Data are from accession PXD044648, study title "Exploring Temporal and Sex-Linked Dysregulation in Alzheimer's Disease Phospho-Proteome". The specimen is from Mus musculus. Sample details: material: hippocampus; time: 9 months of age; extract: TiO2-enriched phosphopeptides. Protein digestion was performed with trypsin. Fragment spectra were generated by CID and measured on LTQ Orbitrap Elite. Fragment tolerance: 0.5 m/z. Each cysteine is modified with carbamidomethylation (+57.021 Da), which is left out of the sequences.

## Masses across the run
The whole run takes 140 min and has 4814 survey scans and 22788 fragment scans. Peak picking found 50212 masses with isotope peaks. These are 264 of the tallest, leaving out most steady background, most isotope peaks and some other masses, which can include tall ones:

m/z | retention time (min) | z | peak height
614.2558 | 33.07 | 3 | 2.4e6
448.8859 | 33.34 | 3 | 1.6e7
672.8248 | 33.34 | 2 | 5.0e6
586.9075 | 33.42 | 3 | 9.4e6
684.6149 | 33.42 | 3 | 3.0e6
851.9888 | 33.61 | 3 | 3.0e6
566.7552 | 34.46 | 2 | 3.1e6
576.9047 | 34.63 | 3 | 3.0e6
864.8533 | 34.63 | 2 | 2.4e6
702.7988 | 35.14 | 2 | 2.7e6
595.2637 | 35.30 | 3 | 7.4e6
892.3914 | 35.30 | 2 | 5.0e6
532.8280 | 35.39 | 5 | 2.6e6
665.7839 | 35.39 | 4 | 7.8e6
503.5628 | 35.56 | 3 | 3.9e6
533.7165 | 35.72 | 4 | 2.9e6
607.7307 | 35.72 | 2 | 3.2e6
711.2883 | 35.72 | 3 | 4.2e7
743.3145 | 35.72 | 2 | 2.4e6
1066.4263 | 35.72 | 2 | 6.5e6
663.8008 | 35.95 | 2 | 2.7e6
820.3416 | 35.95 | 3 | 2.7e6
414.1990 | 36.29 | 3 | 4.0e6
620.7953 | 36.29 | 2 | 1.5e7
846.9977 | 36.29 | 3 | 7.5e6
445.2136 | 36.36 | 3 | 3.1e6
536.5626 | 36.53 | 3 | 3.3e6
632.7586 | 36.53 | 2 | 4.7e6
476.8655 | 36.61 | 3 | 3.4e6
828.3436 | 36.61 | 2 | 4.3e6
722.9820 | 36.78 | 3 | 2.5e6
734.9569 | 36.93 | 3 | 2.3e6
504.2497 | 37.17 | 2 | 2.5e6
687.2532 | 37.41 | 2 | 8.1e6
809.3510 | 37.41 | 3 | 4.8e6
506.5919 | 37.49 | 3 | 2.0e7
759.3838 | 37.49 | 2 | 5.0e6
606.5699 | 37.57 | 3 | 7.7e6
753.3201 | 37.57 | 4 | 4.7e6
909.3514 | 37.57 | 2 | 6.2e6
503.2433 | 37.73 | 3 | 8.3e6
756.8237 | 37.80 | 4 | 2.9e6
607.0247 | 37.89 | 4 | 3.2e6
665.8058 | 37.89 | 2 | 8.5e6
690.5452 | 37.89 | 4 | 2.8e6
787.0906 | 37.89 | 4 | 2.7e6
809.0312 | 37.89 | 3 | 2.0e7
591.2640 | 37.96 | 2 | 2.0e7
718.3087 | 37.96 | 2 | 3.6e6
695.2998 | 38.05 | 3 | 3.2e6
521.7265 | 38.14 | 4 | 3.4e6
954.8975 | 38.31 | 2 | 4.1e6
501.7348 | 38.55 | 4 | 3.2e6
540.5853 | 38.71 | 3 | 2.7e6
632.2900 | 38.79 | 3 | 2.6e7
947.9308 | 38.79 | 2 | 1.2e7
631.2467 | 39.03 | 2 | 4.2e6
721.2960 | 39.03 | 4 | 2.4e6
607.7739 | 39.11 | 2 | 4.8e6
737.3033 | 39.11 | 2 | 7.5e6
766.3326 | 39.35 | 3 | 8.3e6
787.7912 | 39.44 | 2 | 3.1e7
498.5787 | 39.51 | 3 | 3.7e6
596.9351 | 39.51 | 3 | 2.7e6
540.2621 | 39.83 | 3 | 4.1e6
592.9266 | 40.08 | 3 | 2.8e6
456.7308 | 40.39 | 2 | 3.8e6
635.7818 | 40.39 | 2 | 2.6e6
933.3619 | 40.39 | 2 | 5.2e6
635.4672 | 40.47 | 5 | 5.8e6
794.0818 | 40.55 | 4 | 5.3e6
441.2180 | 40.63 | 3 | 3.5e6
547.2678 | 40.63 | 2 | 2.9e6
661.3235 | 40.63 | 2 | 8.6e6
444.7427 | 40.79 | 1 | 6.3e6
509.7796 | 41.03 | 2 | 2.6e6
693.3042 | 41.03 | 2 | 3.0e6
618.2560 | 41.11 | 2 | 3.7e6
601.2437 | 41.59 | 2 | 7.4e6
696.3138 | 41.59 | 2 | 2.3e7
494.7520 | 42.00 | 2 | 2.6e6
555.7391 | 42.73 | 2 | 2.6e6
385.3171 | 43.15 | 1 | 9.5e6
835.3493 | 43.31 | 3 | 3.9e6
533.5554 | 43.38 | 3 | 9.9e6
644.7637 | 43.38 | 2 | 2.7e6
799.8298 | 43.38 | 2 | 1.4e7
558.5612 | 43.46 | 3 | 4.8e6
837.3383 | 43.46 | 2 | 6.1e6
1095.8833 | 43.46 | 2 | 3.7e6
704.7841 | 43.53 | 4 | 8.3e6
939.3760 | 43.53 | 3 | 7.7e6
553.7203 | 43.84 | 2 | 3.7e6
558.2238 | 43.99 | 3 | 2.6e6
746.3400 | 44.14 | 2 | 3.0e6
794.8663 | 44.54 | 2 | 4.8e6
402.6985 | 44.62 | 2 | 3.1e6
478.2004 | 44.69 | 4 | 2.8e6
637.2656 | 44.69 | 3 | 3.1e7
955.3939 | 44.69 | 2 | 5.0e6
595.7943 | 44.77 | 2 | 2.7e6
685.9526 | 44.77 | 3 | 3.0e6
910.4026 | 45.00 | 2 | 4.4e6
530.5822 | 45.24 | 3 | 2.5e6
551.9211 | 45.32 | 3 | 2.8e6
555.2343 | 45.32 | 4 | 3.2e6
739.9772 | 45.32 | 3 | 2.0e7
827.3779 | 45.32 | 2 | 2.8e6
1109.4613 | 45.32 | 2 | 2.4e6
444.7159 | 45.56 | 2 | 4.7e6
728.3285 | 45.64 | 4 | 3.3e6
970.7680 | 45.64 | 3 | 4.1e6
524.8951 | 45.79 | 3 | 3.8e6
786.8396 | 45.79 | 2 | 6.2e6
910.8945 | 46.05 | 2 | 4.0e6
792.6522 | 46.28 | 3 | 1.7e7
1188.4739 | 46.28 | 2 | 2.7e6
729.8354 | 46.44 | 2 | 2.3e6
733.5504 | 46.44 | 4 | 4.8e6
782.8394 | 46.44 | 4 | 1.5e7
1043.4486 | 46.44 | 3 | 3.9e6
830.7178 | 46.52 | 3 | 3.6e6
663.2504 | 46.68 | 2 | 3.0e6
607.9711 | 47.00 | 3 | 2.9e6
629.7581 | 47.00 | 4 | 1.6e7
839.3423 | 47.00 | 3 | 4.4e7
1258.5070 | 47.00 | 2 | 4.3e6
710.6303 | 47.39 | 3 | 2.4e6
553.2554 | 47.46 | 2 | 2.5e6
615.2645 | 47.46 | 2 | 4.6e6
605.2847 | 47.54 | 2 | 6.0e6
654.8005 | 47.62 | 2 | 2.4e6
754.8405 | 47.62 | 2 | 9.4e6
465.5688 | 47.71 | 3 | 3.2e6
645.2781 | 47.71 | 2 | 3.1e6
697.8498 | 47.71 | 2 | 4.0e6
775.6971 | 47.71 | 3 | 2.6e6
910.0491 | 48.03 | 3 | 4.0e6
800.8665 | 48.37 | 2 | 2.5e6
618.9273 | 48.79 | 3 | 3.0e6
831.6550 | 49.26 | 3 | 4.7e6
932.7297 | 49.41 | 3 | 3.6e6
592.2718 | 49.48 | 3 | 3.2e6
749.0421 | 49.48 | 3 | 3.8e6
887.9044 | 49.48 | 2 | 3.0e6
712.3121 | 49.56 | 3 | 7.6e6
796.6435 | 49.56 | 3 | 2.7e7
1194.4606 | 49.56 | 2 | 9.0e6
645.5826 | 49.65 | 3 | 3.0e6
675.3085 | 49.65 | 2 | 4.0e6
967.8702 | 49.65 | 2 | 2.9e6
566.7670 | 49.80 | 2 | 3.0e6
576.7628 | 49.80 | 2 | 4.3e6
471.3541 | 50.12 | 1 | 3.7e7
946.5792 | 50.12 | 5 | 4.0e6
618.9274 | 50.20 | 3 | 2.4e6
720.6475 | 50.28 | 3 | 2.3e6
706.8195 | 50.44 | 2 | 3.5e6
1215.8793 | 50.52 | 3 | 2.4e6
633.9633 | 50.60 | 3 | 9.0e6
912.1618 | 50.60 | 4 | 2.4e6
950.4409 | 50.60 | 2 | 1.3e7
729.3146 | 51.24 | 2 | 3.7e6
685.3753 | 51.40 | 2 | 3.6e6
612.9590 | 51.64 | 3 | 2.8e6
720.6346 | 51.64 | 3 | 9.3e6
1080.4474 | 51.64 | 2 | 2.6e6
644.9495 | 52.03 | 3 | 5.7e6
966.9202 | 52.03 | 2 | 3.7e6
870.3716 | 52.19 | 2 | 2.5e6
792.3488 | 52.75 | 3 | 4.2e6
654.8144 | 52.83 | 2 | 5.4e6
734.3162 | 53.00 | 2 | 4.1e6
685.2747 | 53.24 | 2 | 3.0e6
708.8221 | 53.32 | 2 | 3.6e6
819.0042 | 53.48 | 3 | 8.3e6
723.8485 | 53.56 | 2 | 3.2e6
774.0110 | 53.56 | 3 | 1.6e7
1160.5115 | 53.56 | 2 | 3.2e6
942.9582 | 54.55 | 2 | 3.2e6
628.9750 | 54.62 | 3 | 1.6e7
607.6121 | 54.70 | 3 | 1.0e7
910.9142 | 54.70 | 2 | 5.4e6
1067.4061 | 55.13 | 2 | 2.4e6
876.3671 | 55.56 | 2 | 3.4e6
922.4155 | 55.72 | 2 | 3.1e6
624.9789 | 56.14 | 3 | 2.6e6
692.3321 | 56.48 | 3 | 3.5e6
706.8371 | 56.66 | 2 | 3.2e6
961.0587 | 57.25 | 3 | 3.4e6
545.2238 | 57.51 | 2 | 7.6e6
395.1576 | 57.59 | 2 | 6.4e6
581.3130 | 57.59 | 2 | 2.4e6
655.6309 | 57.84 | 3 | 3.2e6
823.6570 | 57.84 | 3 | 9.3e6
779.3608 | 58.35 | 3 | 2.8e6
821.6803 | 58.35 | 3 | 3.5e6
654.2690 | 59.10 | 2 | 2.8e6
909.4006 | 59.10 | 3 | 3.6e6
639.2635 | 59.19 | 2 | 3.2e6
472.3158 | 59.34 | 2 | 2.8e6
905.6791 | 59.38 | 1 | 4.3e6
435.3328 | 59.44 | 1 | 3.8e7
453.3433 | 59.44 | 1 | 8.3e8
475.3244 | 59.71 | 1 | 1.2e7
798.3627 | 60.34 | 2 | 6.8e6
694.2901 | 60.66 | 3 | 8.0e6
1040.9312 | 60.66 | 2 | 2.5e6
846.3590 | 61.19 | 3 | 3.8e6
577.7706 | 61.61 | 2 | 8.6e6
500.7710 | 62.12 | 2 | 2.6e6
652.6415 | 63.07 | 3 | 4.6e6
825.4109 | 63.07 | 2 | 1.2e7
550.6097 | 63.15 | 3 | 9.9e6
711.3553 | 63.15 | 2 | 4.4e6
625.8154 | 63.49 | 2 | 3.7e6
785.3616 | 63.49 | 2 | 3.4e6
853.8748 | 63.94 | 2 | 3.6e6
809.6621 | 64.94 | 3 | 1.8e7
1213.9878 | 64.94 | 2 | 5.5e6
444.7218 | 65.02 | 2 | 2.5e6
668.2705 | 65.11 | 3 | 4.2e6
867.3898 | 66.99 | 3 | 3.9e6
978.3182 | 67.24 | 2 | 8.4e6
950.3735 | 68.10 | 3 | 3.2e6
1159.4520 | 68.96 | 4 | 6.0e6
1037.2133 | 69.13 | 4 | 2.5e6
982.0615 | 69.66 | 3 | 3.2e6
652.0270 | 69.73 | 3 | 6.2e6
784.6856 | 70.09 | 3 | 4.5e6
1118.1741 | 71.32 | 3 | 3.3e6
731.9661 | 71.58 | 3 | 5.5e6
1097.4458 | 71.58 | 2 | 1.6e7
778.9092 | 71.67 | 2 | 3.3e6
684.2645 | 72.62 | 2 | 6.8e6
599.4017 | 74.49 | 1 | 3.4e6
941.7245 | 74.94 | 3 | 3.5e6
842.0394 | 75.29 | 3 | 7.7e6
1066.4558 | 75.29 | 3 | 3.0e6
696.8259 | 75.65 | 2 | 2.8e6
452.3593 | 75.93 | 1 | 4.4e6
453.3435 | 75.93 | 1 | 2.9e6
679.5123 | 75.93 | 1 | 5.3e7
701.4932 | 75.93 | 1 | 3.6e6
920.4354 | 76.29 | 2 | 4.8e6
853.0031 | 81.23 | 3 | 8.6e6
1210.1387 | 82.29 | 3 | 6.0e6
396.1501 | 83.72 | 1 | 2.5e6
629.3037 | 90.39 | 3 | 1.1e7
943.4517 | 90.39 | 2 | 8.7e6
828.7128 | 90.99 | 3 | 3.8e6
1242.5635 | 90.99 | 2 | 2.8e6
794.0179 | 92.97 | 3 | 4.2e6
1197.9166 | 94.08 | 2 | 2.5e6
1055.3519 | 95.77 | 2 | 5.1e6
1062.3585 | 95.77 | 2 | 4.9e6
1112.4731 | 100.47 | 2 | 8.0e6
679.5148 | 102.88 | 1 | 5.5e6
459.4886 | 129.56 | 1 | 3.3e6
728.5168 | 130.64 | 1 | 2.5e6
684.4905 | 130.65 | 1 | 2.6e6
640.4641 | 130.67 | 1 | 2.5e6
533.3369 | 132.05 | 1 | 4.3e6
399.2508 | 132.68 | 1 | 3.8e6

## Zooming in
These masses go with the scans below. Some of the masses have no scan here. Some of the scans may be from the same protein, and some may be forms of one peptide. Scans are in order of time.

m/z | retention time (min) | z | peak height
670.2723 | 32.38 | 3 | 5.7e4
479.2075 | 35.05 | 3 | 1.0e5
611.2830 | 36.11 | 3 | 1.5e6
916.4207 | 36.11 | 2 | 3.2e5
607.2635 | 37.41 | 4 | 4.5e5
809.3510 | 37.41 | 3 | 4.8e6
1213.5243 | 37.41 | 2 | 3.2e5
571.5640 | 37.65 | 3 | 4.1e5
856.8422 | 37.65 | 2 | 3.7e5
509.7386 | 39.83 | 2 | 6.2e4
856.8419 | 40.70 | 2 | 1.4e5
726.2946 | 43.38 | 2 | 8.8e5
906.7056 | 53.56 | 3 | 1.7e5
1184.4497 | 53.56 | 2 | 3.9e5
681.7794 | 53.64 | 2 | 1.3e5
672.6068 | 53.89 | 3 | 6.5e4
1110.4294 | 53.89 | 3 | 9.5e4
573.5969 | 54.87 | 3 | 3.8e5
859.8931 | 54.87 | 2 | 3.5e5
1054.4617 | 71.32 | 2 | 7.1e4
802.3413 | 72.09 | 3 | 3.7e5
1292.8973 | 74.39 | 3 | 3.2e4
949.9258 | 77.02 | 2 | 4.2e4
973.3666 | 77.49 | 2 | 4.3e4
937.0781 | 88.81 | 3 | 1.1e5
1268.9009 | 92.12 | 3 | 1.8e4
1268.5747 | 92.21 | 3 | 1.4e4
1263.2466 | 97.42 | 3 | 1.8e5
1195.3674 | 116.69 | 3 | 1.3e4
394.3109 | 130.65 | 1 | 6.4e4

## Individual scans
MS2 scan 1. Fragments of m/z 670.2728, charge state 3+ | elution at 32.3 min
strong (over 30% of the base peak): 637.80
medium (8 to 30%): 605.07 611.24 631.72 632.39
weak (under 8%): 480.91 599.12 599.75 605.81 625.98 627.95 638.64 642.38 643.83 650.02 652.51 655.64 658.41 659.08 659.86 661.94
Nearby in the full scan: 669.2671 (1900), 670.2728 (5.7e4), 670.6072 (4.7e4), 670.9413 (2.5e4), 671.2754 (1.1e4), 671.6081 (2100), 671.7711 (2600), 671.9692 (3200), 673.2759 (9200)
Rank 1: GGS(+79.97)GYHSRS(+79.97)PTRQESSR, probability 0.15 / GGSGYHS(+79.97)RS(+79.97)PTRQESSR, probability 0.10 / none of these, probability 0.75
The fragments leave the site open.
Protein: Serine/arginine repetitive matrix protein 2 (Srrm2, Q8BTI8), if the peptide is right
Peaks accounted for, taking the likeliest candidate: prec-H3PO4+++ at 637.80, y15+++ at 632.39, a6+ at 611.24, y8++ at 480.91

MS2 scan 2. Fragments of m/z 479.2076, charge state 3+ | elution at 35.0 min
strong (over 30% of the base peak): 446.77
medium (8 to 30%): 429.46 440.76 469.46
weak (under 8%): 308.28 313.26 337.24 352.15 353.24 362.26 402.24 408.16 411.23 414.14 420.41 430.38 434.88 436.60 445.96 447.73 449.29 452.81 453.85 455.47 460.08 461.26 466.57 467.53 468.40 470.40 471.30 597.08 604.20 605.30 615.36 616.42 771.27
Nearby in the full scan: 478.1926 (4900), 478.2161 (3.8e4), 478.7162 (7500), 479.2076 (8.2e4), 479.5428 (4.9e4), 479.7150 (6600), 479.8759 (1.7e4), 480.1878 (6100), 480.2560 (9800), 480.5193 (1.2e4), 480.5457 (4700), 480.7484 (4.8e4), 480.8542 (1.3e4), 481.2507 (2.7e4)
Rank 1: RS(+79.97)SRSS(+79.97)PELTR, probability 0.30 / RSS(+79.97)RSS(+79.97)PELTR, probability 0.25 / RSSRS(+79.97)S(+79.97)PELTR, probability 0.15 / RSS(+79.97)RS(+79.97)SPELTR, probability 0.05 / none of these, probability 0.25
The fragments leave the site open.
Protein: Serine/arginine repetitive matrix protein 2 (Srrm2, Q8BTI8), if the peptide is right
Peaks accounted for, taking the likeliest candidate: prec-H3PO4+++ at 446.77, b4-H3PO4+ at 469.46, b6-H3PO4++ at 362.26, y5+ at 615.36, b4-H3PO4+ isotope at 470.40, y5+ isotope at 616.42, y5++ at 308.28

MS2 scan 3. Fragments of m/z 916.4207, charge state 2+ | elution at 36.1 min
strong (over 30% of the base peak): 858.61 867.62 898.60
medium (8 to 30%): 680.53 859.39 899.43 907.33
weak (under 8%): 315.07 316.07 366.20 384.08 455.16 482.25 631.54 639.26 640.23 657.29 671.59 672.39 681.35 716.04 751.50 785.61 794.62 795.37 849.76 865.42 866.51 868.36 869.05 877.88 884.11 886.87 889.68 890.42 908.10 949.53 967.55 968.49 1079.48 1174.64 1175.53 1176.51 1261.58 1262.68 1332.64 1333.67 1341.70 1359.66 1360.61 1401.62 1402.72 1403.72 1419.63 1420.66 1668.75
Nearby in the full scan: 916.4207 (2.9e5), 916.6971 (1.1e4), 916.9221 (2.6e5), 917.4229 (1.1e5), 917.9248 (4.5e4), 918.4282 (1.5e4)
Rank 1: ENSAAPSPGRPQSAS(+79.97)PAK, probability 0.98
Protein: Paralemmin-1 (Palm, Q9Z0P4)
Peaks accounted for: prec-H3PO4++ at 867.62, y13++ at 680.53, prec-H2O++ at 907.33, y14++ at 716.04, y3+ at 315.07, y8+ at 865.42, b10-H2O+ at 949.53, y13+ at 1359.66, y8+ isotope at 866.51, b7-H2O+ at 639.26, y4+ at 482.25, y13+ isotope at 1360.61, b15-H3PO4+ at 1419.63, y15-H3PO4+ at 1403.72

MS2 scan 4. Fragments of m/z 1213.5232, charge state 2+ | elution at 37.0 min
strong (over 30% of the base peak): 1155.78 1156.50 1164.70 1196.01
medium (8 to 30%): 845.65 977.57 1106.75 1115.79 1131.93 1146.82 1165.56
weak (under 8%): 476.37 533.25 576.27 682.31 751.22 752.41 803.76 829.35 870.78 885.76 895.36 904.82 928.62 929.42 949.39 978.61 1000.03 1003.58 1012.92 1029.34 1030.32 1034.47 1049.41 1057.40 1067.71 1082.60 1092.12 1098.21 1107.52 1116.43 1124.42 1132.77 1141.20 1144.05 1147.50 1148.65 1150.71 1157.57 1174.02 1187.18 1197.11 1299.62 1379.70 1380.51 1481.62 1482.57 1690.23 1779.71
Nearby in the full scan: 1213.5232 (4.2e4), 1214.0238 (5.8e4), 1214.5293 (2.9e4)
Rank 1: ENSAAPS(+79.97)PGRPQSAS(+79.97)PAKEEQK, probability 0.90
Protein: Paralemmin-1 (Palm, Q9Z0P4)
Peaks accounted for: prec-H3PO4++ at 1164.70, y17++ at 977.57, b21-H2O++ or b21-NH3++ at 1131.93, y15++ at 845.65, a11+ at 1116.43, y17-H3PO4++ at 928.62, y7+ at 829.35, y12+ at 1379.70, y12+ isotope at 1380.51, y9+ at 1067.71, b10-H2O+ at 1029.34, b10-H3PO4+ at 949.39

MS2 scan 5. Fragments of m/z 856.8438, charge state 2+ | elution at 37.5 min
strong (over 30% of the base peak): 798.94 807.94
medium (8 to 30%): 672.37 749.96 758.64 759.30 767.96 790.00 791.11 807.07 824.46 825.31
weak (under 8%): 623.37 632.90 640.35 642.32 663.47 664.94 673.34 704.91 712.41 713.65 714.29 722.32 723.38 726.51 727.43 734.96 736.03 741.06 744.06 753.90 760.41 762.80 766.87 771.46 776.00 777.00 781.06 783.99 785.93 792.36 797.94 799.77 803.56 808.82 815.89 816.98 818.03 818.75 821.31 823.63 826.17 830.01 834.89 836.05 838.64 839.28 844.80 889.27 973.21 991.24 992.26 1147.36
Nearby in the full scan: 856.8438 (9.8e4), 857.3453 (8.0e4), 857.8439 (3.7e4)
Rank 1: TST(+79.97)PVRS(+79.97)PGGSTMM(+15.99)K, probability 0.90
Protein: Paralemmin-1 (Palm, Q9Z0P4)
Peaks accounted for: prec-H3PO4++ at 807.94, y12++ at 672.37, y8+ at 824.46, y8+ isotope at 825.31, b6+ at 722.32, y13++ at 762.80, y9+ at 991.24, b6+ isotope at 723.38, y9+ isotope at 992.26

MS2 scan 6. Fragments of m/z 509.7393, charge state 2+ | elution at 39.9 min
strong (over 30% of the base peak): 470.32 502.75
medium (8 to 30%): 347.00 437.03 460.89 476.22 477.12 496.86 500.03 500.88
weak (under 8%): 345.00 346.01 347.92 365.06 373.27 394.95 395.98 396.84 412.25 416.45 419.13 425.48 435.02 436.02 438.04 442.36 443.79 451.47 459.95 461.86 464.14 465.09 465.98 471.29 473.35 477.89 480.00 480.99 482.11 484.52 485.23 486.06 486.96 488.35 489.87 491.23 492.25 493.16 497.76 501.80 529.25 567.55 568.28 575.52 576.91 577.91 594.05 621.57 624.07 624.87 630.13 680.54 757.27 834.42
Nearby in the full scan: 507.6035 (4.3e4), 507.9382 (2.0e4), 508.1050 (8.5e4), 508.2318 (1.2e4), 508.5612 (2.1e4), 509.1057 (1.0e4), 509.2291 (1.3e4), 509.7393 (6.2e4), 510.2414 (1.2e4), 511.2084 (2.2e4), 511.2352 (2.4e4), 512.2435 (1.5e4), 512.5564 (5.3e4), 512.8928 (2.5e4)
Rank 1: no peptide assigned

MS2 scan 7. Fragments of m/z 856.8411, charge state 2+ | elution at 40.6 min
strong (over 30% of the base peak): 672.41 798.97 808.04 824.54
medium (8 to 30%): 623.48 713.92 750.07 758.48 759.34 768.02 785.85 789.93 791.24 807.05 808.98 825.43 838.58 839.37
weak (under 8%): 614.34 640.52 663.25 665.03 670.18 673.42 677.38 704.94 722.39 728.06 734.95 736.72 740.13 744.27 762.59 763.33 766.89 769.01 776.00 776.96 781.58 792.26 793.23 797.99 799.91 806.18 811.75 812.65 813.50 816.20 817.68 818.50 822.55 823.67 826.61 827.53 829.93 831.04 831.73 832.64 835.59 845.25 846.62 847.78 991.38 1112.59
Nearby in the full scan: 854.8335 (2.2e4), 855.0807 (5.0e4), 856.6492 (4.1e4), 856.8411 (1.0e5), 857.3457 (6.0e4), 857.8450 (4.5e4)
Same precursor as scan 5, but 3 min later. A modification may sit on another residue here, which would move the fragments between the two sites. Recurring here: scan 5's b6+, y8+, y9+ and y12++.
Rank 1: TST(+79.97)PVRS(+79.97)PGGSTM(+15.99)MK, probability 0.80 / TS(+79.97)TPVRS(+79.97)PGGSTM(+15.99)MK, probability 0.05 / none of these, probability 0.15
The fragments leave the site open.
Protein: Paralemmin-1 (Palm, Q9Z0P4)
Peaks accounted for, taking the likeliest candidate: prec-H3PO4++ at 808.04, y12++ at 672.41, y8+ at 824.54, y13-H3PO4++ at 713.92, y8+ isotope at 825.43, b7-H3PO4+ at 791.24, b6+ at 722.39, b7-H3PO4+ isotope at 792.26, y9+ at 991.38

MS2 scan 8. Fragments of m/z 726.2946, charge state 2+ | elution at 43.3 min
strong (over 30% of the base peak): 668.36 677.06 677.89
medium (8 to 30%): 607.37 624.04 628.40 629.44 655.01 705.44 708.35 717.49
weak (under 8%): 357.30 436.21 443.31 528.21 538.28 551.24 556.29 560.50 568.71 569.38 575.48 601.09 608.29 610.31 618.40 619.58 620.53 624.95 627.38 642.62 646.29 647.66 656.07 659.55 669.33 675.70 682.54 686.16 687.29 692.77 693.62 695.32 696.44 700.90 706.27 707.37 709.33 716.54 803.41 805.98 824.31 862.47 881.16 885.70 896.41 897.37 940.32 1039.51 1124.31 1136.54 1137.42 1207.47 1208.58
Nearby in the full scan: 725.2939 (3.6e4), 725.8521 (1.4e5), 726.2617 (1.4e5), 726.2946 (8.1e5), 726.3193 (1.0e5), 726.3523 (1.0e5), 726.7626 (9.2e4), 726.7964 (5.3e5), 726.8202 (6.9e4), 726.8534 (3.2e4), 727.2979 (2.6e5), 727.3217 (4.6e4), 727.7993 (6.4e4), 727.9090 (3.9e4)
Rank 1: no peptide assigned

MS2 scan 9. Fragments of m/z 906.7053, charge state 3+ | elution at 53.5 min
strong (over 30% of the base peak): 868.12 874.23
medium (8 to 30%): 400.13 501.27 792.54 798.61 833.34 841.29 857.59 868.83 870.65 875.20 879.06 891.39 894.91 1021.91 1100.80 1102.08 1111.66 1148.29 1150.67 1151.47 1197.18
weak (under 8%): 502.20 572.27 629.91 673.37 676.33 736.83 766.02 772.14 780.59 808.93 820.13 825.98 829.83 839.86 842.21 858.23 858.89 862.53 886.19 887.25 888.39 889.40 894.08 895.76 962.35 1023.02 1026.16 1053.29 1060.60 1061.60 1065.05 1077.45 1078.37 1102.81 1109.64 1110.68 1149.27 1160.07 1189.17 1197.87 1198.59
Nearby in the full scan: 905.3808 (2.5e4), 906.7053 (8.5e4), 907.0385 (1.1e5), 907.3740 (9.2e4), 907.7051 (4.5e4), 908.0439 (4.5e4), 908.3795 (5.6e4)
Rank 1: SGT(+79.97)PPRPGS(+79.97)VTNMQADECTATPQR, probability 0.30 / S(+79.97)GTPPRPGS(+79.97)VTNMQADECTATPQR, probability 0.20 / S(+79.97)GT(+79.97)PPRPGSVTNMQADECTATPQR, probability 0.15 / SGT(+79.97)PPRPGSVT(+79.97)NMQADECTATPQR, probability 0.10 / none of these, probability 0.25
The fragments leave the site open.
Protein: Serine/arginine repetitive matrix protein 2 (Srrm2, Q8BTI8), if the peptide is right
Peaks accounted for, taking the likeliest candidate: prec-H3PO4+++ at 874.23, y3+ at 400.13, y21+++ at 798.61, y21++ at 1197.18, y4+ at 501.27, b16++ at 879.06, y18++ at 1021.91, y7+ at 833.34, y10+ or y20++ at 1148.29, b20-NH3++ or b20-H2O++ at 1100.80, y9+ at 1077.45, y6+ at 673.37, y5+ at 572.27, b16-H3PO4++ at 829.83, y8+ at 962.35, b14-H3PO4++ at 736.83, b6+ at 676.33

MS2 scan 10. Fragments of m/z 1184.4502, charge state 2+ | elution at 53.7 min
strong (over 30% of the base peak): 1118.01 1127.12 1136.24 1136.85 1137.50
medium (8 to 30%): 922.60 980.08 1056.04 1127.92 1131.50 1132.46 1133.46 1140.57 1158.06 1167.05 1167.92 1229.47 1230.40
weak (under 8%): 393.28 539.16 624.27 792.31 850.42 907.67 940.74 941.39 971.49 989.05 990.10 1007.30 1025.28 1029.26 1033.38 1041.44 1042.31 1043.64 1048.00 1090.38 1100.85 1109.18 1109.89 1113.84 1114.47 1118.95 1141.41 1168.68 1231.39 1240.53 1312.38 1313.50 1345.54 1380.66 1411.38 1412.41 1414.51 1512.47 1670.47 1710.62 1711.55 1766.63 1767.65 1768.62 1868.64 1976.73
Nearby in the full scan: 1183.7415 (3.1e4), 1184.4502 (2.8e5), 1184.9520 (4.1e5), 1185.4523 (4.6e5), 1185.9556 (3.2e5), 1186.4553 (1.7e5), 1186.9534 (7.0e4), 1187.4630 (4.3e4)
Rank 1: EENQTGPTTT(+79.97)PS(+79.97)DTQDLDMK, probability 0.55 / EENQTGPTT(+79.97)TPS(+79.97)DTQDLDMK, probability 0.10 / EENQT(+79.97)GPTTTPS(+79.97)DTQDLDMK, probability 0.10 / EENQTGPT(+79.97)TTPS(+79.97)DTQDLDMK, probability 0.05 / none of these, probability 0.20
The fragments leave the site open.
Protein: Paralemmin-1 (Palm, Q9Z0P4), if the peptide is right
Peaks accounted for, taking the likeliest candidate: y9+ at 1132.46, y9+ isotope at 1133.46, y10+ at 1229.47, y10-H3PO4+ at 1131.50, b10-H3PO4+ at 1041.44, y11-H3PO4+ at 1312.38, b9-NH3+ at 941.39, y7+ at 850.42, y11-H3PO4+ isotope at 1313.50, y3+ at 393.28, y9-H2O+ at 1114.47, y15+ at 1766.63

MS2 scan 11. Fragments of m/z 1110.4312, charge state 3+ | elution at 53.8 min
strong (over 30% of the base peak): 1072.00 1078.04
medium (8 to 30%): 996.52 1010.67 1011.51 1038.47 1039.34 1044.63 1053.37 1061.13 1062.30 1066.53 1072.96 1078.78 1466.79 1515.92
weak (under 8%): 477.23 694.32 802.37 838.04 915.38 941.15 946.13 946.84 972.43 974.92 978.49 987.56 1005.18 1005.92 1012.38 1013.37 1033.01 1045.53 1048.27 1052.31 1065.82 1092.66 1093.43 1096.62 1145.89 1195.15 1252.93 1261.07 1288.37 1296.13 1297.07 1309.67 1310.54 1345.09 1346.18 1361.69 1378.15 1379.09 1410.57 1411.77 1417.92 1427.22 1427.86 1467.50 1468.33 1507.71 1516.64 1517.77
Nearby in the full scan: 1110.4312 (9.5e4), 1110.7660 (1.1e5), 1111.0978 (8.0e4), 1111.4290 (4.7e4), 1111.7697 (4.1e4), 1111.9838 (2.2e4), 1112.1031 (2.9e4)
Rank 1: TPTPLMANDS(+79.97)TETSEAGEEEEDHEGDSENK, probability 0.60 / TPTPLMANDST(+79.97)ETSEAGEEEEDHEGDSENK, probability 0.20 / TPTPLMANDSTETS(+79.97)EAGEEEEDHEGDSENK, probability 0.10 / TPTPLMANDSTET(+79.97)SEAGEEEEDHEGDSENK, probability 0.10
The fragments leave the site open.
Protein: Synaptic vesicle membrane protein VAT-1 homolog-like (Vat1l, Q80TB8)
Peaks accounted for, taking the likeliest candidate: prec-H3PO4+++ at 1078.04, y28+++ at 1044.63, y27-H3PO4++ or y26++ at 1466.79, y27+++ or b10-H3PO4+ at 1010.67, y19++ at 1061.13, y27++ at 1515.92, y18++ at 996.52, y28-H2O+++ at 1038.47, y24++ at 1345.09, y15++ at 838.04, y24-H3PO4++ at 1296.13, y21++ at 1195.15, y21-H3PO4++ at 1145.89, y25++ at 1410.57, b26++ at 1427.22, y4+ at 477.23, y8+ at 915.38, y23++ at 1309.67, b7-H2O+ at 694.32, y25-H3PO4++ at 1361.69, b26-H3PO4++ at 1378.15, y11+ at 1288.37

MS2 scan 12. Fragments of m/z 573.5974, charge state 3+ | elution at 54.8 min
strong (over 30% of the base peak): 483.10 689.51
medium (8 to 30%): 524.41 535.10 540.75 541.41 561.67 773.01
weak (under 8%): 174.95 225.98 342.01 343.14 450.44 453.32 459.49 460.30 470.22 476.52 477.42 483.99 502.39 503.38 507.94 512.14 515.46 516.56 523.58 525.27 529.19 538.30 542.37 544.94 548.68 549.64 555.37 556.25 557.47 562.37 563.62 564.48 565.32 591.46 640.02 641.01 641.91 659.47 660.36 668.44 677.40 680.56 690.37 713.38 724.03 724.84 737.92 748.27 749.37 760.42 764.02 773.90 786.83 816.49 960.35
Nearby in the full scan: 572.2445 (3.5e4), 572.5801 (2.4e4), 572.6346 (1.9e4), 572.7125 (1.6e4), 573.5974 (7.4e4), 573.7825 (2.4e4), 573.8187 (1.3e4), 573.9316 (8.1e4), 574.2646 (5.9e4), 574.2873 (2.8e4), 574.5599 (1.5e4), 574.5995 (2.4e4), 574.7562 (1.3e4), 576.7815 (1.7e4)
Rank 1: SSS(+79.97)PVTELTARS(+79.97)PVK, probability 0.95
Protein: Serine/arginine repetitive matrix protein 2 (Srrm2, Q8BTI8)
Peaks accounted for: b9-H2O++ or y13-H3PO4+++ at 483.10, y12++ at 689.51, y13++ at 773.01, y9++ at 540.75, y13-H3PO4++ at 724.03, y10++ at 591.46, y8++ at 476.52, b3+ at 342.01

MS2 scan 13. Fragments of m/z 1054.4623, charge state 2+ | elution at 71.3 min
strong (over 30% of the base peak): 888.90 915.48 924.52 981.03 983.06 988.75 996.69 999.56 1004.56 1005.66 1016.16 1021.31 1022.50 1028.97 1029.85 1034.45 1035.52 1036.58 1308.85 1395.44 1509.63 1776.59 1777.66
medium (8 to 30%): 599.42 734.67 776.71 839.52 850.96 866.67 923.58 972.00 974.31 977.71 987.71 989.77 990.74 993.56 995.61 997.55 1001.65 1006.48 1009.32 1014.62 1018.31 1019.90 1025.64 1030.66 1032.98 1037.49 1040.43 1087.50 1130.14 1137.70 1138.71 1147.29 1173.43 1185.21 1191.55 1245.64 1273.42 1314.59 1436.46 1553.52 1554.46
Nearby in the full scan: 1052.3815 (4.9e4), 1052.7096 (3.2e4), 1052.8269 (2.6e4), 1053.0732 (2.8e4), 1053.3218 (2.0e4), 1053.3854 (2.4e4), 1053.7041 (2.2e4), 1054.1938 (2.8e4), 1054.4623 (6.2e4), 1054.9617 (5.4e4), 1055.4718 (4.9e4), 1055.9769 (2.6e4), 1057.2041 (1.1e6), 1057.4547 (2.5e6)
Rank 1: EAAGGNDSSGATS(+79.97)PINPAVALE, probability 0.85 / none of these, probability 0.15
Protein: Neural cell adhesion molecule L1 (L1cam, P11627)
Peaks accounted for: prec-H3PO4++ at 1005.66, b19+ at 1776.59, b16+ at 1509.63, b15+ at 1395.44, b19+ isotope at 1777.66, b12+ at 1018.31, y6+ at 599.42, y11-H2O+ at 1173.43, y9+ at 923.58, b13-H3PO4+ at 1087.50, y11+ at 1191.55, b13+ at 1185.21

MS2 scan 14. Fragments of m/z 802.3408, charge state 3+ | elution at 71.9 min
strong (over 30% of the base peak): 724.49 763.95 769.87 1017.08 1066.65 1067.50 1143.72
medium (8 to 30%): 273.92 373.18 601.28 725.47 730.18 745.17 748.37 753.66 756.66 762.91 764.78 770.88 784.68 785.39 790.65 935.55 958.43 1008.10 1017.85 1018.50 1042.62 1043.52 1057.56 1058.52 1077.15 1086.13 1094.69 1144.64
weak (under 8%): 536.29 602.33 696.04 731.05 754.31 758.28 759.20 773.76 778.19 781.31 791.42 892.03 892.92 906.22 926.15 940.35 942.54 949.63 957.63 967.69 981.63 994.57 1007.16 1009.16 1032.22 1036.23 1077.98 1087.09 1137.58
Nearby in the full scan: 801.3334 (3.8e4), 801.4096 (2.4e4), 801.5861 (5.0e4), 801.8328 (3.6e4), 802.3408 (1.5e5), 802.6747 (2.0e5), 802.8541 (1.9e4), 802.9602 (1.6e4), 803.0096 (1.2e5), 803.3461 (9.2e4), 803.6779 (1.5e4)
Rank 1: SWVYSPLHYSARPAS(+79.97)DGESDT, probability 0.70 / SWVYS(+79.97)PLHYSARPASDGESDT, probability 0.10 / SWVYSPLHY(+79.97)SARPASDGESDT, probability 0.10 / SWVYSPLHYSARPASDGES(+79.97)DT, probability 0.05
The fragments leave the site open.
Protein: Phosphatidylinositol 4-phosphate 5-kinase type-1 gamma (Pip5k1c, O70161)
Peaks accounted for, taking the likeliest candidate: b13-H2O++ at 763.95, y19++ at 1066.65, prec-H3PO4+++ at 769.87, y18++ at 1017.08, b12++ at 724.49, b20++ at 1143.72, b18++ at 1042.62, b20+++ at 762.91, y18-H2O++ at 1008.10, y19-H2O++ at 1057.56, y17++ at 935.55, b19++ at 1086.13, y9+ at 958.43, b19-H2O++ at 1077.15, b3+ at 373.18, b20-H3PO4++ at 1094.69, b16++ at 949.63, a8+ at 942.54, b4+ at 536.29

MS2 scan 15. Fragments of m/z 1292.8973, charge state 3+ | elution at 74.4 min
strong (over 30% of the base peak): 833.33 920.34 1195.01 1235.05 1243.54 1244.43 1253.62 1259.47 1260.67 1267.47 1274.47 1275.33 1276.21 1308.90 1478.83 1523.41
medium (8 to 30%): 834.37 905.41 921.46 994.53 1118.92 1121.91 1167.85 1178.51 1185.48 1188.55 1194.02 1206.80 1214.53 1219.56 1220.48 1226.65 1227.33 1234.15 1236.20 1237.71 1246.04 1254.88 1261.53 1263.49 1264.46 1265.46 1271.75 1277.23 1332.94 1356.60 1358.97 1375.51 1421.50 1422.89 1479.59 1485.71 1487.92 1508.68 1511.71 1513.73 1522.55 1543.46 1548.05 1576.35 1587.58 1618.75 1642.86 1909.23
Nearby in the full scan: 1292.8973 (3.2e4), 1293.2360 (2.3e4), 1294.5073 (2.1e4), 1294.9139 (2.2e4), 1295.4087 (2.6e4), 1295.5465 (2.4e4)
Rank 1: APS(+79.97)PEPPTEEVAAETNSTPDDLEAQDALSPETTEEK picked at isotope +1, probability 0.45 / APSPEPPT(+79.97)EEVAAETNSTPDDLEAQDALSPETTEEK picked at isotope +1, probability 0.05 / none of these, probability 0.50
The fragments leave the site open.
Protein: NCK-interacting protein with SH3 domain (Nckipsd, Q9ESJ4), if the peptide is right
Peaks accounted for, taking the likeliest candidate: y23++ at 1260.67, y7+ at 833.33, y8+ at 920.34, b12-H2O+ at 1267.47, b28++ at 1478.83, b11+ at 1214.53, b29++ at 1522.55, y8+ isotope at 921.46, y11+ at 1219.56, y7+ isotope at 834.37, y18++ at 994.53, b13+ at 1356.60, b14+ at 1485.71, y11+ isotope at 1220.48

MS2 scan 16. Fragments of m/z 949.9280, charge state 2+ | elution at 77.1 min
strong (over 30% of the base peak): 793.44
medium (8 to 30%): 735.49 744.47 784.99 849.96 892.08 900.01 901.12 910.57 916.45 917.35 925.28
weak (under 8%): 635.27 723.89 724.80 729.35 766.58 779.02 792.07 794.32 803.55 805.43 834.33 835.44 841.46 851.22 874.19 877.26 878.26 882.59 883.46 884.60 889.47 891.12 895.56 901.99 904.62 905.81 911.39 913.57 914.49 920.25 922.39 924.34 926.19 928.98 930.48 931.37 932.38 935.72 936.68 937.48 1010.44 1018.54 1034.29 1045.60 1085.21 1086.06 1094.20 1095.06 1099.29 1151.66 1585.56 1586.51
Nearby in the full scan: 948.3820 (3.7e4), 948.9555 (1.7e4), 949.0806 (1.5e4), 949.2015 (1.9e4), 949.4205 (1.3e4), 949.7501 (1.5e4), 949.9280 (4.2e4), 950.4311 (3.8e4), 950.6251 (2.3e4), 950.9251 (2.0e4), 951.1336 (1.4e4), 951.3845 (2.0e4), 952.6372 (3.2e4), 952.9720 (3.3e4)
Rank 1: SLLPNSS(+79.97)QDELMEVEK, probability 0.45 / SLLPNS(+79.97)SQDELMEVEK, probability 0.40
The fragments leave the site open.
Protein: Serine/arginine repetitive matrix protein 2 (Srrm2, Q8BTI8)
Peaks accounted for, taking the likeliest candidate: y13++ at 793.44, y14++ at 849.96, prec-H3PO4++ at 901.12, y13-H3PO4++ at 744.47, b9-H3PO4+ at 924.34, y13+ at 1585.56, y13+ isotope at 1586.51, y5+ at 635.27, b8-H2O+ at 889.47

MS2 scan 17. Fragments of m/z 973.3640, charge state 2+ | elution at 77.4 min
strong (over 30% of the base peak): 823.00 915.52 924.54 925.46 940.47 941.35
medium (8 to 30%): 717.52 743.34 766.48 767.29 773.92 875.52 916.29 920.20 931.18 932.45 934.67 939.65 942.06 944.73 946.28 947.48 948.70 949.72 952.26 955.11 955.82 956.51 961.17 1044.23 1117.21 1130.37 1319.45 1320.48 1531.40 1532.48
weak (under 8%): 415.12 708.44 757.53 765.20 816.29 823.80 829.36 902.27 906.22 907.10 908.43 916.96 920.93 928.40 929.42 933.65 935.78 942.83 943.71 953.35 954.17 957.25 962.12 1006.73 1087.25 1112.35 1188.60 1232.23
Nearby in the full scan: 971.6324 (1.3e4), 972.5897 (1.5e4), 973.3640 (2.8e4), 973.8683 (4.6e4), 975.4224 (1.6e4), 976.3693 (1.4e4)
Rank 1: WDLPDSDWDNDSSS(+79.97)AR, probability 0.35 / WDLPDSDWDNDS(+79.97)SSAR, probability 0.30 / WDLPDSDWDNDSS(+79.97)SAR, probability 0.30
The fragments leave the site open.
Protein: Spectrin beta chain (Sptbn2, Q68FG2)
Peaks accounted for, taking the likeliest candidate: prec-H3PO4++ at 924.54, y14++ at 823.00, y13++ at 766.48, y12++ or y13-H3PO4++ at 717.52, y14-H3PO4++ at 773.92, y8+ at 931.18, y13+ at 1531.40, y13+ isotope at 1532.48, y9+ at 1117.21, b9+ at 1130.37, y11+ at 1319.45, y11+ isotope at 1320.48, b7+ at 829.36, y7+ at 816.29, b9-H2O+ at 1112.35, y10+ at 1232.23, b3+ at 415.12

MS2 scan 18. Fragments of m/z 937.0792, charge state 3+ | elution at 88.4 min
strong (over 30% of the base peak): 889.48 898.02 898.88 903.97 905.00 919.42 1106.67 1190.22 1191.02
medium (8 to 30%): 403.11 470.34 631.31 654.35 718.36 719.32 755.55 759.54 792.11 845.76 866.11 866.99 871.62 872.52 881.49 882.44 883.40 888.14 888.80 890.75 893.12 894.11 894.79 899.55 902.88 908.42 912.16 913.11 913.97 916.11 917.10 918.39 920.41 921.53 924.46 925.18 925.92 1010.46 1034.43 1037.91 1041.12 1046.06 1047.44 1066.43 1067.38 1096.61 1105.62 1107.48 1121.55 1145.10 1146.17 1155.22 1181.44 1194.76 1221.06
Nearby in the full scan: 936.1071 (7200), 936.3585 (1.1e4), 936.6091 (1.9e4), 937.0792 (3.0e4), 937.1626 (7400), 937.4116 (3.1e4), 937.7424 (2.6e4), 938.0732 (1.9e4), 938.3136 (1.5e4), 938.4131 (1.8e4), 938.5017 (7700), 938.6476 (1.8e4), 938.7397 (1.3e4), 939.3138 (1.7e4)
Rank 1: (+42.01)-SSTLS(+79.97)PTDFDSLEIQGQYSDINNR, probability 0.50 / (+42.01)-S(+79.97)STLSPTDFDSLEIQGQYSDINNR, probability 0.20 / (+42.01)-SSTLSPTDFDS(+79.97)LEIQGQYSDINNR, probability 0.05 / (+42.01)-SS(+79.97)TLSPTDFDSLEIQGQYSDINNR, probability 0.05 / none of these, probability 0.20
The fragments leave the site open.
Protein: Spectrin beta chain (Sptbn2, Q68FG2)
Peaks accounted for, taking the likeliest candidate: y20++ at 1190.22, y19++ at 1106.67, y9+ at 1066.43, b17-H3PO4++ at 916.11, y6+ at 718.36, b19-H3PO4++ at 1041.12, y7+ at 881.49, b21-H3PO4++ at 1155.22, y5+ at 631.31, y9+ isotope at 1067.38, y3+ at 403.11, b14-H3PO4++ at 759.54

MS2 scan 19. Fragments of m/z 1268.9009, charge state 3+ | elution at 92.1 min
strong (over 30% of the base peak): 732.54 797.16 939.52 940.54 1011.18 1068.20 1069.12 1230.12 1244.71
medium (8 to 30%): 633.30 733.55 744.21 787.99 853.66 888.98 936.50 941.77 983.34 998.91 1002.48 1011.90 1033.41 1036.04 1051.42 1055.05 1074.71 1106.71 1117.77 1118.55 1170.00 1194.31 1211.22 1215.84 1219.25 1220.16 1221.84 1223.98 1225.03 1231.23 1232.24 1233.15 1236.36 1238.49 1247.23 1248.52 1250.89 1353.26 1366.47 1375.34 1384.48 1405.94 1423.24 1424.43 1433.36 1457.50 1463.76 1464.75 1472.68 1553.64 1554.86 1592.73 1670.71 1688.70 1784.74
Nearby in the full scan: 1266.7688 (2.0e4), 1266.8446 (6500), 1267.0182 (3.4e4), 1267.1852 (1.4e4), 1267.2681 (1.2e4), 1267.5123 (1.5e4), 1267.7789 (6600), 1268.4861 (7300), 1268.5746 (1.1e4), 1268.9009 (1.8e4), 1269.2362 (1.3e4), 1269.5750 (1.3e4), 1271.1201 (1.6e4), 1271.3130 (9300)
Rank 1: ELEQM(+15.99)DVSS(+79.97)EVN(+0.98)IVNPFALEPTTLDNEDSDTKK, probability 0.45 / ELEQM(+15.99)DVSS(+79.97)EVNIVN(+0.98)PFALEPTTLDNEDSDTKK, probability 0.20 / ELEQ(+0.98)M(+15.99)DVSS(+79.97)EVNIVNPFALEPTTLDNEDSDTKK, probability 0.15 / ELEQM(+15.99)DVS(+79.97)SEVNIVNPFALEPTTLDNEDSDTKK picked at isotope +1, probability 0.05 / none of these, probability 0.15
Protein: Excitatory amino acid transporter 3 (Slc1a1, P51906)
Peaks accounted for, taking the likeliest candidate: y19++ at 1068.20, y18++ at 1011.18, y13++ at 732.54, y14++ at 797.16, b10+ at 1244.71, y20++ at 1117.77, prec-H3PO4+++ at 1236.36, y15++ at 853.66, b13-H2O+ at 1553.64, y26++ at 1472.68, b15+ at 1784.74, y13+ at 1463.76, y12+ at 1366.47, y8+ at 936.50, y9+ at 1051.42, b22-H3PO4++ at 1221.84, y11-NH3+ at 1248.52, y11++ at 633.30, y13+ isotope at 1464.75, y9-H2O+ at 1033.41, b14+ at 1670.71, y14+ at 1592.73, b21-H2O++ at 1211.22, y15-NH3+ at 1688.70, y16++ at 888.98, b6-H2O+ at 744.21

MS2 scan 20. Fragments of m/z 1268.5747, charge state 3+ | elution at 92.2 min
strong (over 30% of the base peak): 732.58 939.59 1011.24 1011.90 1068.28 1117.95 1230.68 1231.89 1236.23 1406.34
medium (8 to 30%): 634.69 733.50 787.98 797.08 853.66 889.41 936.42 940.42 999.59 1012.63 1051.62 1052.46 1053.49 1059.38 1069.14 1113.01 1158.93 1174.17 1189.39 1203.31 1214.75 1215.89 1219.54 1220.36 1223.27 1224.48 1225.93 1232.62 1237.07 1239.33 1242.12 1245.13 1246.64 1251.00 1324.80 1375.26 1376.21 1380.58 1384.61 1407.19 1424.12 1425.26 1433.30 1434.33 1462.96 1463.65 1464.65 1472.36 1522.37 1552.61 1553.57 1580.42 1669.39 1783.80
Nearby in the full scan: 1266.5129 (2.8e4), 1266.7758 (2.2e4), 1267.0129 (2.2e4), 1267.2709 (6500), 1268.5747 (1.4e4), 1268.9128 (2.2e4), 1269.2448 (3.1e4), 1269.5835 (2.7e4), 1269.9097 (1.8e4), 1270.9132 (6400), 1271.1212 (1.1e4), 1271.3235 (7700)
Rank 1: ELEQM(+15.99)DVS(+79.97)SEVNIVNPFALEPTTLDNEDSDTKK, probability 0.45 / ELEQM(+15.99)DVSS(+79.97)EVNIVNPFALEPTTLDNEDSDTKK, probability 0.45
The fragments leave the site open.
Protein: Excitatory amino acid transporter 3 (Slc1a1, P51906)
Peaks accounted for, taking the likeliest candidate: y18++ at 1011.24, y19++ at 1068.28, prec-H3PO4+++ at 1236.23, y13++ at 732.58, y20++ at 1117.95, y14++ at 797.08, y13+ at 1463.65, y15++ at 853.66, b13-NH3+ at 1553.57, y16++ at 889.41, b21++ at 1219.54, y21++ at 1174.17, y8+ at 936.42, y26++ at 1472.36, y13+ isotope at 1464.65, y9+ at 1051.62, b15+ at 1783.80, y28+++ at 1053.49, y9+ isotope at 1052.46, b13-H2O+ at 1552.61

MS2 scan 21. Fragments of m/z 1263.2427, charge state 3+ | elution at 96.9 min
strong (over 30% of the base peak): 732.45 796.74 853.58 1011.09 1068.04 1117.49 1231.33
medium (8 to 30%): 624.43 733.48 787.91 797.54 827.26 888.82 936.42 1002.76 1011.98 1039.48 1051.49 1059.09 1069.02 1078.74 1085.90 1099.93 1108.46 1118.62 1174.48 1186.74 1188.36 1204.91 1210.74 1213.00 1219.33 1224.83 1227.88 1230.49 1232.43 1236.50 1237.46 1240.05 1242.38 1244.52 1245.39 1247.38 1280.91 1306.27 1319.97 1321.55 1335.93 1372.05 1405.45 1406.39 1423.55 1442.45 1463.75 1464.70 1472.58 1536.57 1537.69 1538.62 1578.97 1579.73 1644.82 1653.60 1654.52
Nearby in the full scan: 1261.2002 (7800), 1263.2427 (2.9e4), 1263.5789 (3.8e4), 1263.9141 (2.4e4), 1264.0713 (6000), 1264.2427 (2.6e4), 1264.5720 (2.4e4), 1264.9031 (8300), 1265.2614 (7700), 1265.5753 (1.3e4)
Rank 1: ELEQMDVS(+79.97)SEVNIVNPFALEPTTLDNEDSDTKK, probability 0.65 / ELEQMDVSS(+79.97)EVNIVNPFALEPTTLDNEDSDTKK, probability 0.35
The fragments leave the site open.
Protein: Excitatory amino acid transporter 3 (Slc1a1, P51906)
Peaks accounted for, taking the likeliest candidate: y19++ at 1068.04, y18++ at 1011.09, y13++ at 732.45, y22++ at 1231.33, y14++ at 796.74, y15++ at 853.58, y20++ at 1117.49, b14+ at 1653.60, y21++ at 1174.48, y16++ at 888.82, y26++ or y27-H3PO4++ at 1472.58, y23++ at 1280.91, y8+ at 936.42, y29++ at 1644.82, b14+ isotope at 1654.52, b24-H3PO4++ at 1319.97, y13+ at 1463.75, b22-H3PO4++ at 1213.00, b12-H2O+ or y26-H3PO4++ at 1423.55, b13-H2O+ at 1536.57, b7-H2O+ or b14++ at 827.26, y9+ at 1051.49

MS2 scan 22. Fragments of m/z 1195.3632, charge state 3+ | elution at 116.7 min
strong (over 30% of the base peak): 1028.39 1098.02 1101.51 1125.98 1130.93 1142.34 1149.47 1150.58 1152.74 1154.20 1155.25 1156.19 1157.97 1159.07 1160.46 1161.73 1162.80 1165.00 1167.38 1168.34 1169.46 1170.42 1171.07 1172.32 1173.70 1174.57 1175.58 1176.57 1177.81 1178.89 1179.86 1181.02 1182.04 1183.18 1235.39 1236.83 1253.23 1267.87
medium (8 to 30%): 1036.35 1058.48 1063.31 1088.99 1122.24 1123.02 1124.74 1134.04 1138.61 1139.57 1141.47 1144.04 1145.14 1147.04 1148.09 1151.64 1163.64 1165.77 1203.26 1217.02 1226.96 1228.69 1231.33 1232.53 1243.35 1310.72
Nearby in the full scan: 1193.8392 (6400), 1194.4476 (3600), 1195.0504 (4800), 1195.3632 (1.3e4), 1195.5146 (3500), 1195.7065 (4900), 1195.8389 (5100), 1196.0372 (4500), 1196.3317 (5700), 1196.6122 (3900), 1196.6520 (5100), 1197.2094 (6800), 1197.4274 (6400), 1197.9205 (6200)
Rank 1: no peptide assigned

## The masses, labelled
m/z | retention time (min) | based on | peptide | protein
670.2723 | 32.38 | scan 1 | GGS(+79.97)GYHSRS(+79.97)PTRQESSR (only a guess) | Srrm2, if the peptide is right
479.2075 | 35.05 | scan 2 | RS(+79.97)SRSS(+79.97)PELTR (only a guess) | Srrm2, if the peptide is right
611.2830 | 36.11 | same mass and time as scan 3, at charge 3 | ENSAAPSPGRPQSAS(+79.97)PAK | Palm
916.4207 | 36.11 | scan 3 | ENSAAPSPGRPQSAS(+79.97)PAK | Palm
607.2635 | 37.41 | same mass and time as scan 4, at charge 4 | ENSAAPS(+79.97)PGRPQSAS(+79.97)PAKEEQK | Palm
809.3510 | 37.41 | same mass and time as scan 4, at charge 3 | ENSAAPS(+79.97)PGRPQSAS(+79.97)PAKEEQK | Palm
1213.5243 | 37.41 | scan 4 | ENSAAPS(+79.97)PGRPQSAS(+79.97)PAKEEQK | Palm
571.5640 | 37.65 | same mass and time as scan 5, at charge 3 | TST(+79.97)PVRS(+79.97)PGGSTMM(+15.99)K | Palm
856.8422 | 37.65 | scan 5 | TST(+79.97)PVRS(+79.97)PGGSTMM(+15.99)K | Palm
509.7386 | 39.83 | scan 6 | no label | -
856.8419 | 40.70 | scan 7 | TST(+79.97)PVRS(+79.97)PGGSTM(+15.99)MK (site uncertain) | Palm
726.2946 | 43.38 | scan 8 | no label | -
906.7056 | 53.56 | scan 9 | SGT(+79.97)PPRPGS(+79.97)VTNMQADECTATPQR (only a guess) | Srrm2, if the peptide is right
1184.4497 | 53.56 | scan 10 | EENQTGPTTT(+79.97)PS(+79.97)DTQDLDMK (uncertain) | Palm, if the peptide is right
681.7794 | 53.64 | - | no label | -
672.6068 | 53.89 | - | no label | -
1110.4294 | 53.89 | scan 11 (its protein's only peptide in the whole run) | TPTPLMANDS(+79.97)TETSEAGEEEEDHEGDSENK (site uncertain) | Vat1l (rests on one peptide)
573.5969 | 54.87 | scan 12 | SSS(+79.97)PVTELTARS(+79.97)PVK | Srrm2
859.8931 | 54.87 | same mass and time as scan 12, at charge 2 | SSS(+79.97)PVTELTARS(+79.97)PVK | Srrm2
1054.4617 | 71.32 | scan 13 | EAAGGNDSSGATS(+79.97)PINPAVALE | L1cam
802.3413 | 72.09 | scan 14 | SWVYSPLHYSARPAS(+79.97)DGESDT (site uncertain) | Pip5k1c
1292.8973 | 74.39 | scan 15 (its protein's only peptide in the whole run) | APS(+79.97)PEPPTEEVAAETNSTPDDLEAQDALSPETTEEK picked at isotope +1 (only a guess) | Nckipsd, if the peptide is right (rests on one peptide)
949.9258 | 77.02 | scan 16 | SLLPNSS(+79.97)QDELMEVEK (site uncertain) | Srrm2
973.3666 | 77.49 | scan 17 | WDLPDSDWDNDSSS(+79.97)AR (site uncertain) | Sptbn2
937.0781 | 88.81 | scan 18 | (+42.01)-SSTLS(+79.97)PTDFDSLEIQGQYSDINNR (site uncertain) | Sptbn2
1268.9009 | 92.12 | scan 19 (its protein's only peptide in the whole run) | ELEQM(+15.99)DVSS(+79.97)EVN(+0.98)IVNPFALEPTTLDNEDSDTKK (modification uncertain) | Slc1a1 (rests on one peptide)
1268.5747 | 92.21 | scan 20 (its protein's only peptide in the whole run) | ELEQM(+15.99)DVS(+79.97)SEVNIVNPFALEPTTLDNEDSDTKK (site uncertain) | Slc1a1 (rests on one peptide)
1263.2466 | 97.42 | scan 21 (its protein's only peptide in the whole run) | ELEQMDVS(+79.97)SEVNIVNPFALEPTTLDNEDSDTKK (site uncertain) | Slc1a1 (rests on one peptide)
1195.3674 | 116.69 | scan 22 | no label | -
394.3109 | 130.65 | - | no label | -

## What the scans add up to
- Scans 3, 4, 5 and 7: 3 peptides of Paralemmin-1 (Palm, Q9Z0P4). These scans cover residues 110-131 and 151-165 of its 383 residues. Scan 10 may belong here too.
- Scans 12 and 16: 2 peptides of Serine/arginine repetitive matrix protein 2 (Srrm2, Q8BTI8). These scans cover residues 1066-1080 and 1188-1203 of its 2703 residues. Scans 1, 2 and 9 may belong here too.
- Scans 17 and 18: 2 peptides of Spectrin beta chain (Sptbn2, Q68FG2). These scans cover residues 2-41 of its 2388 residues.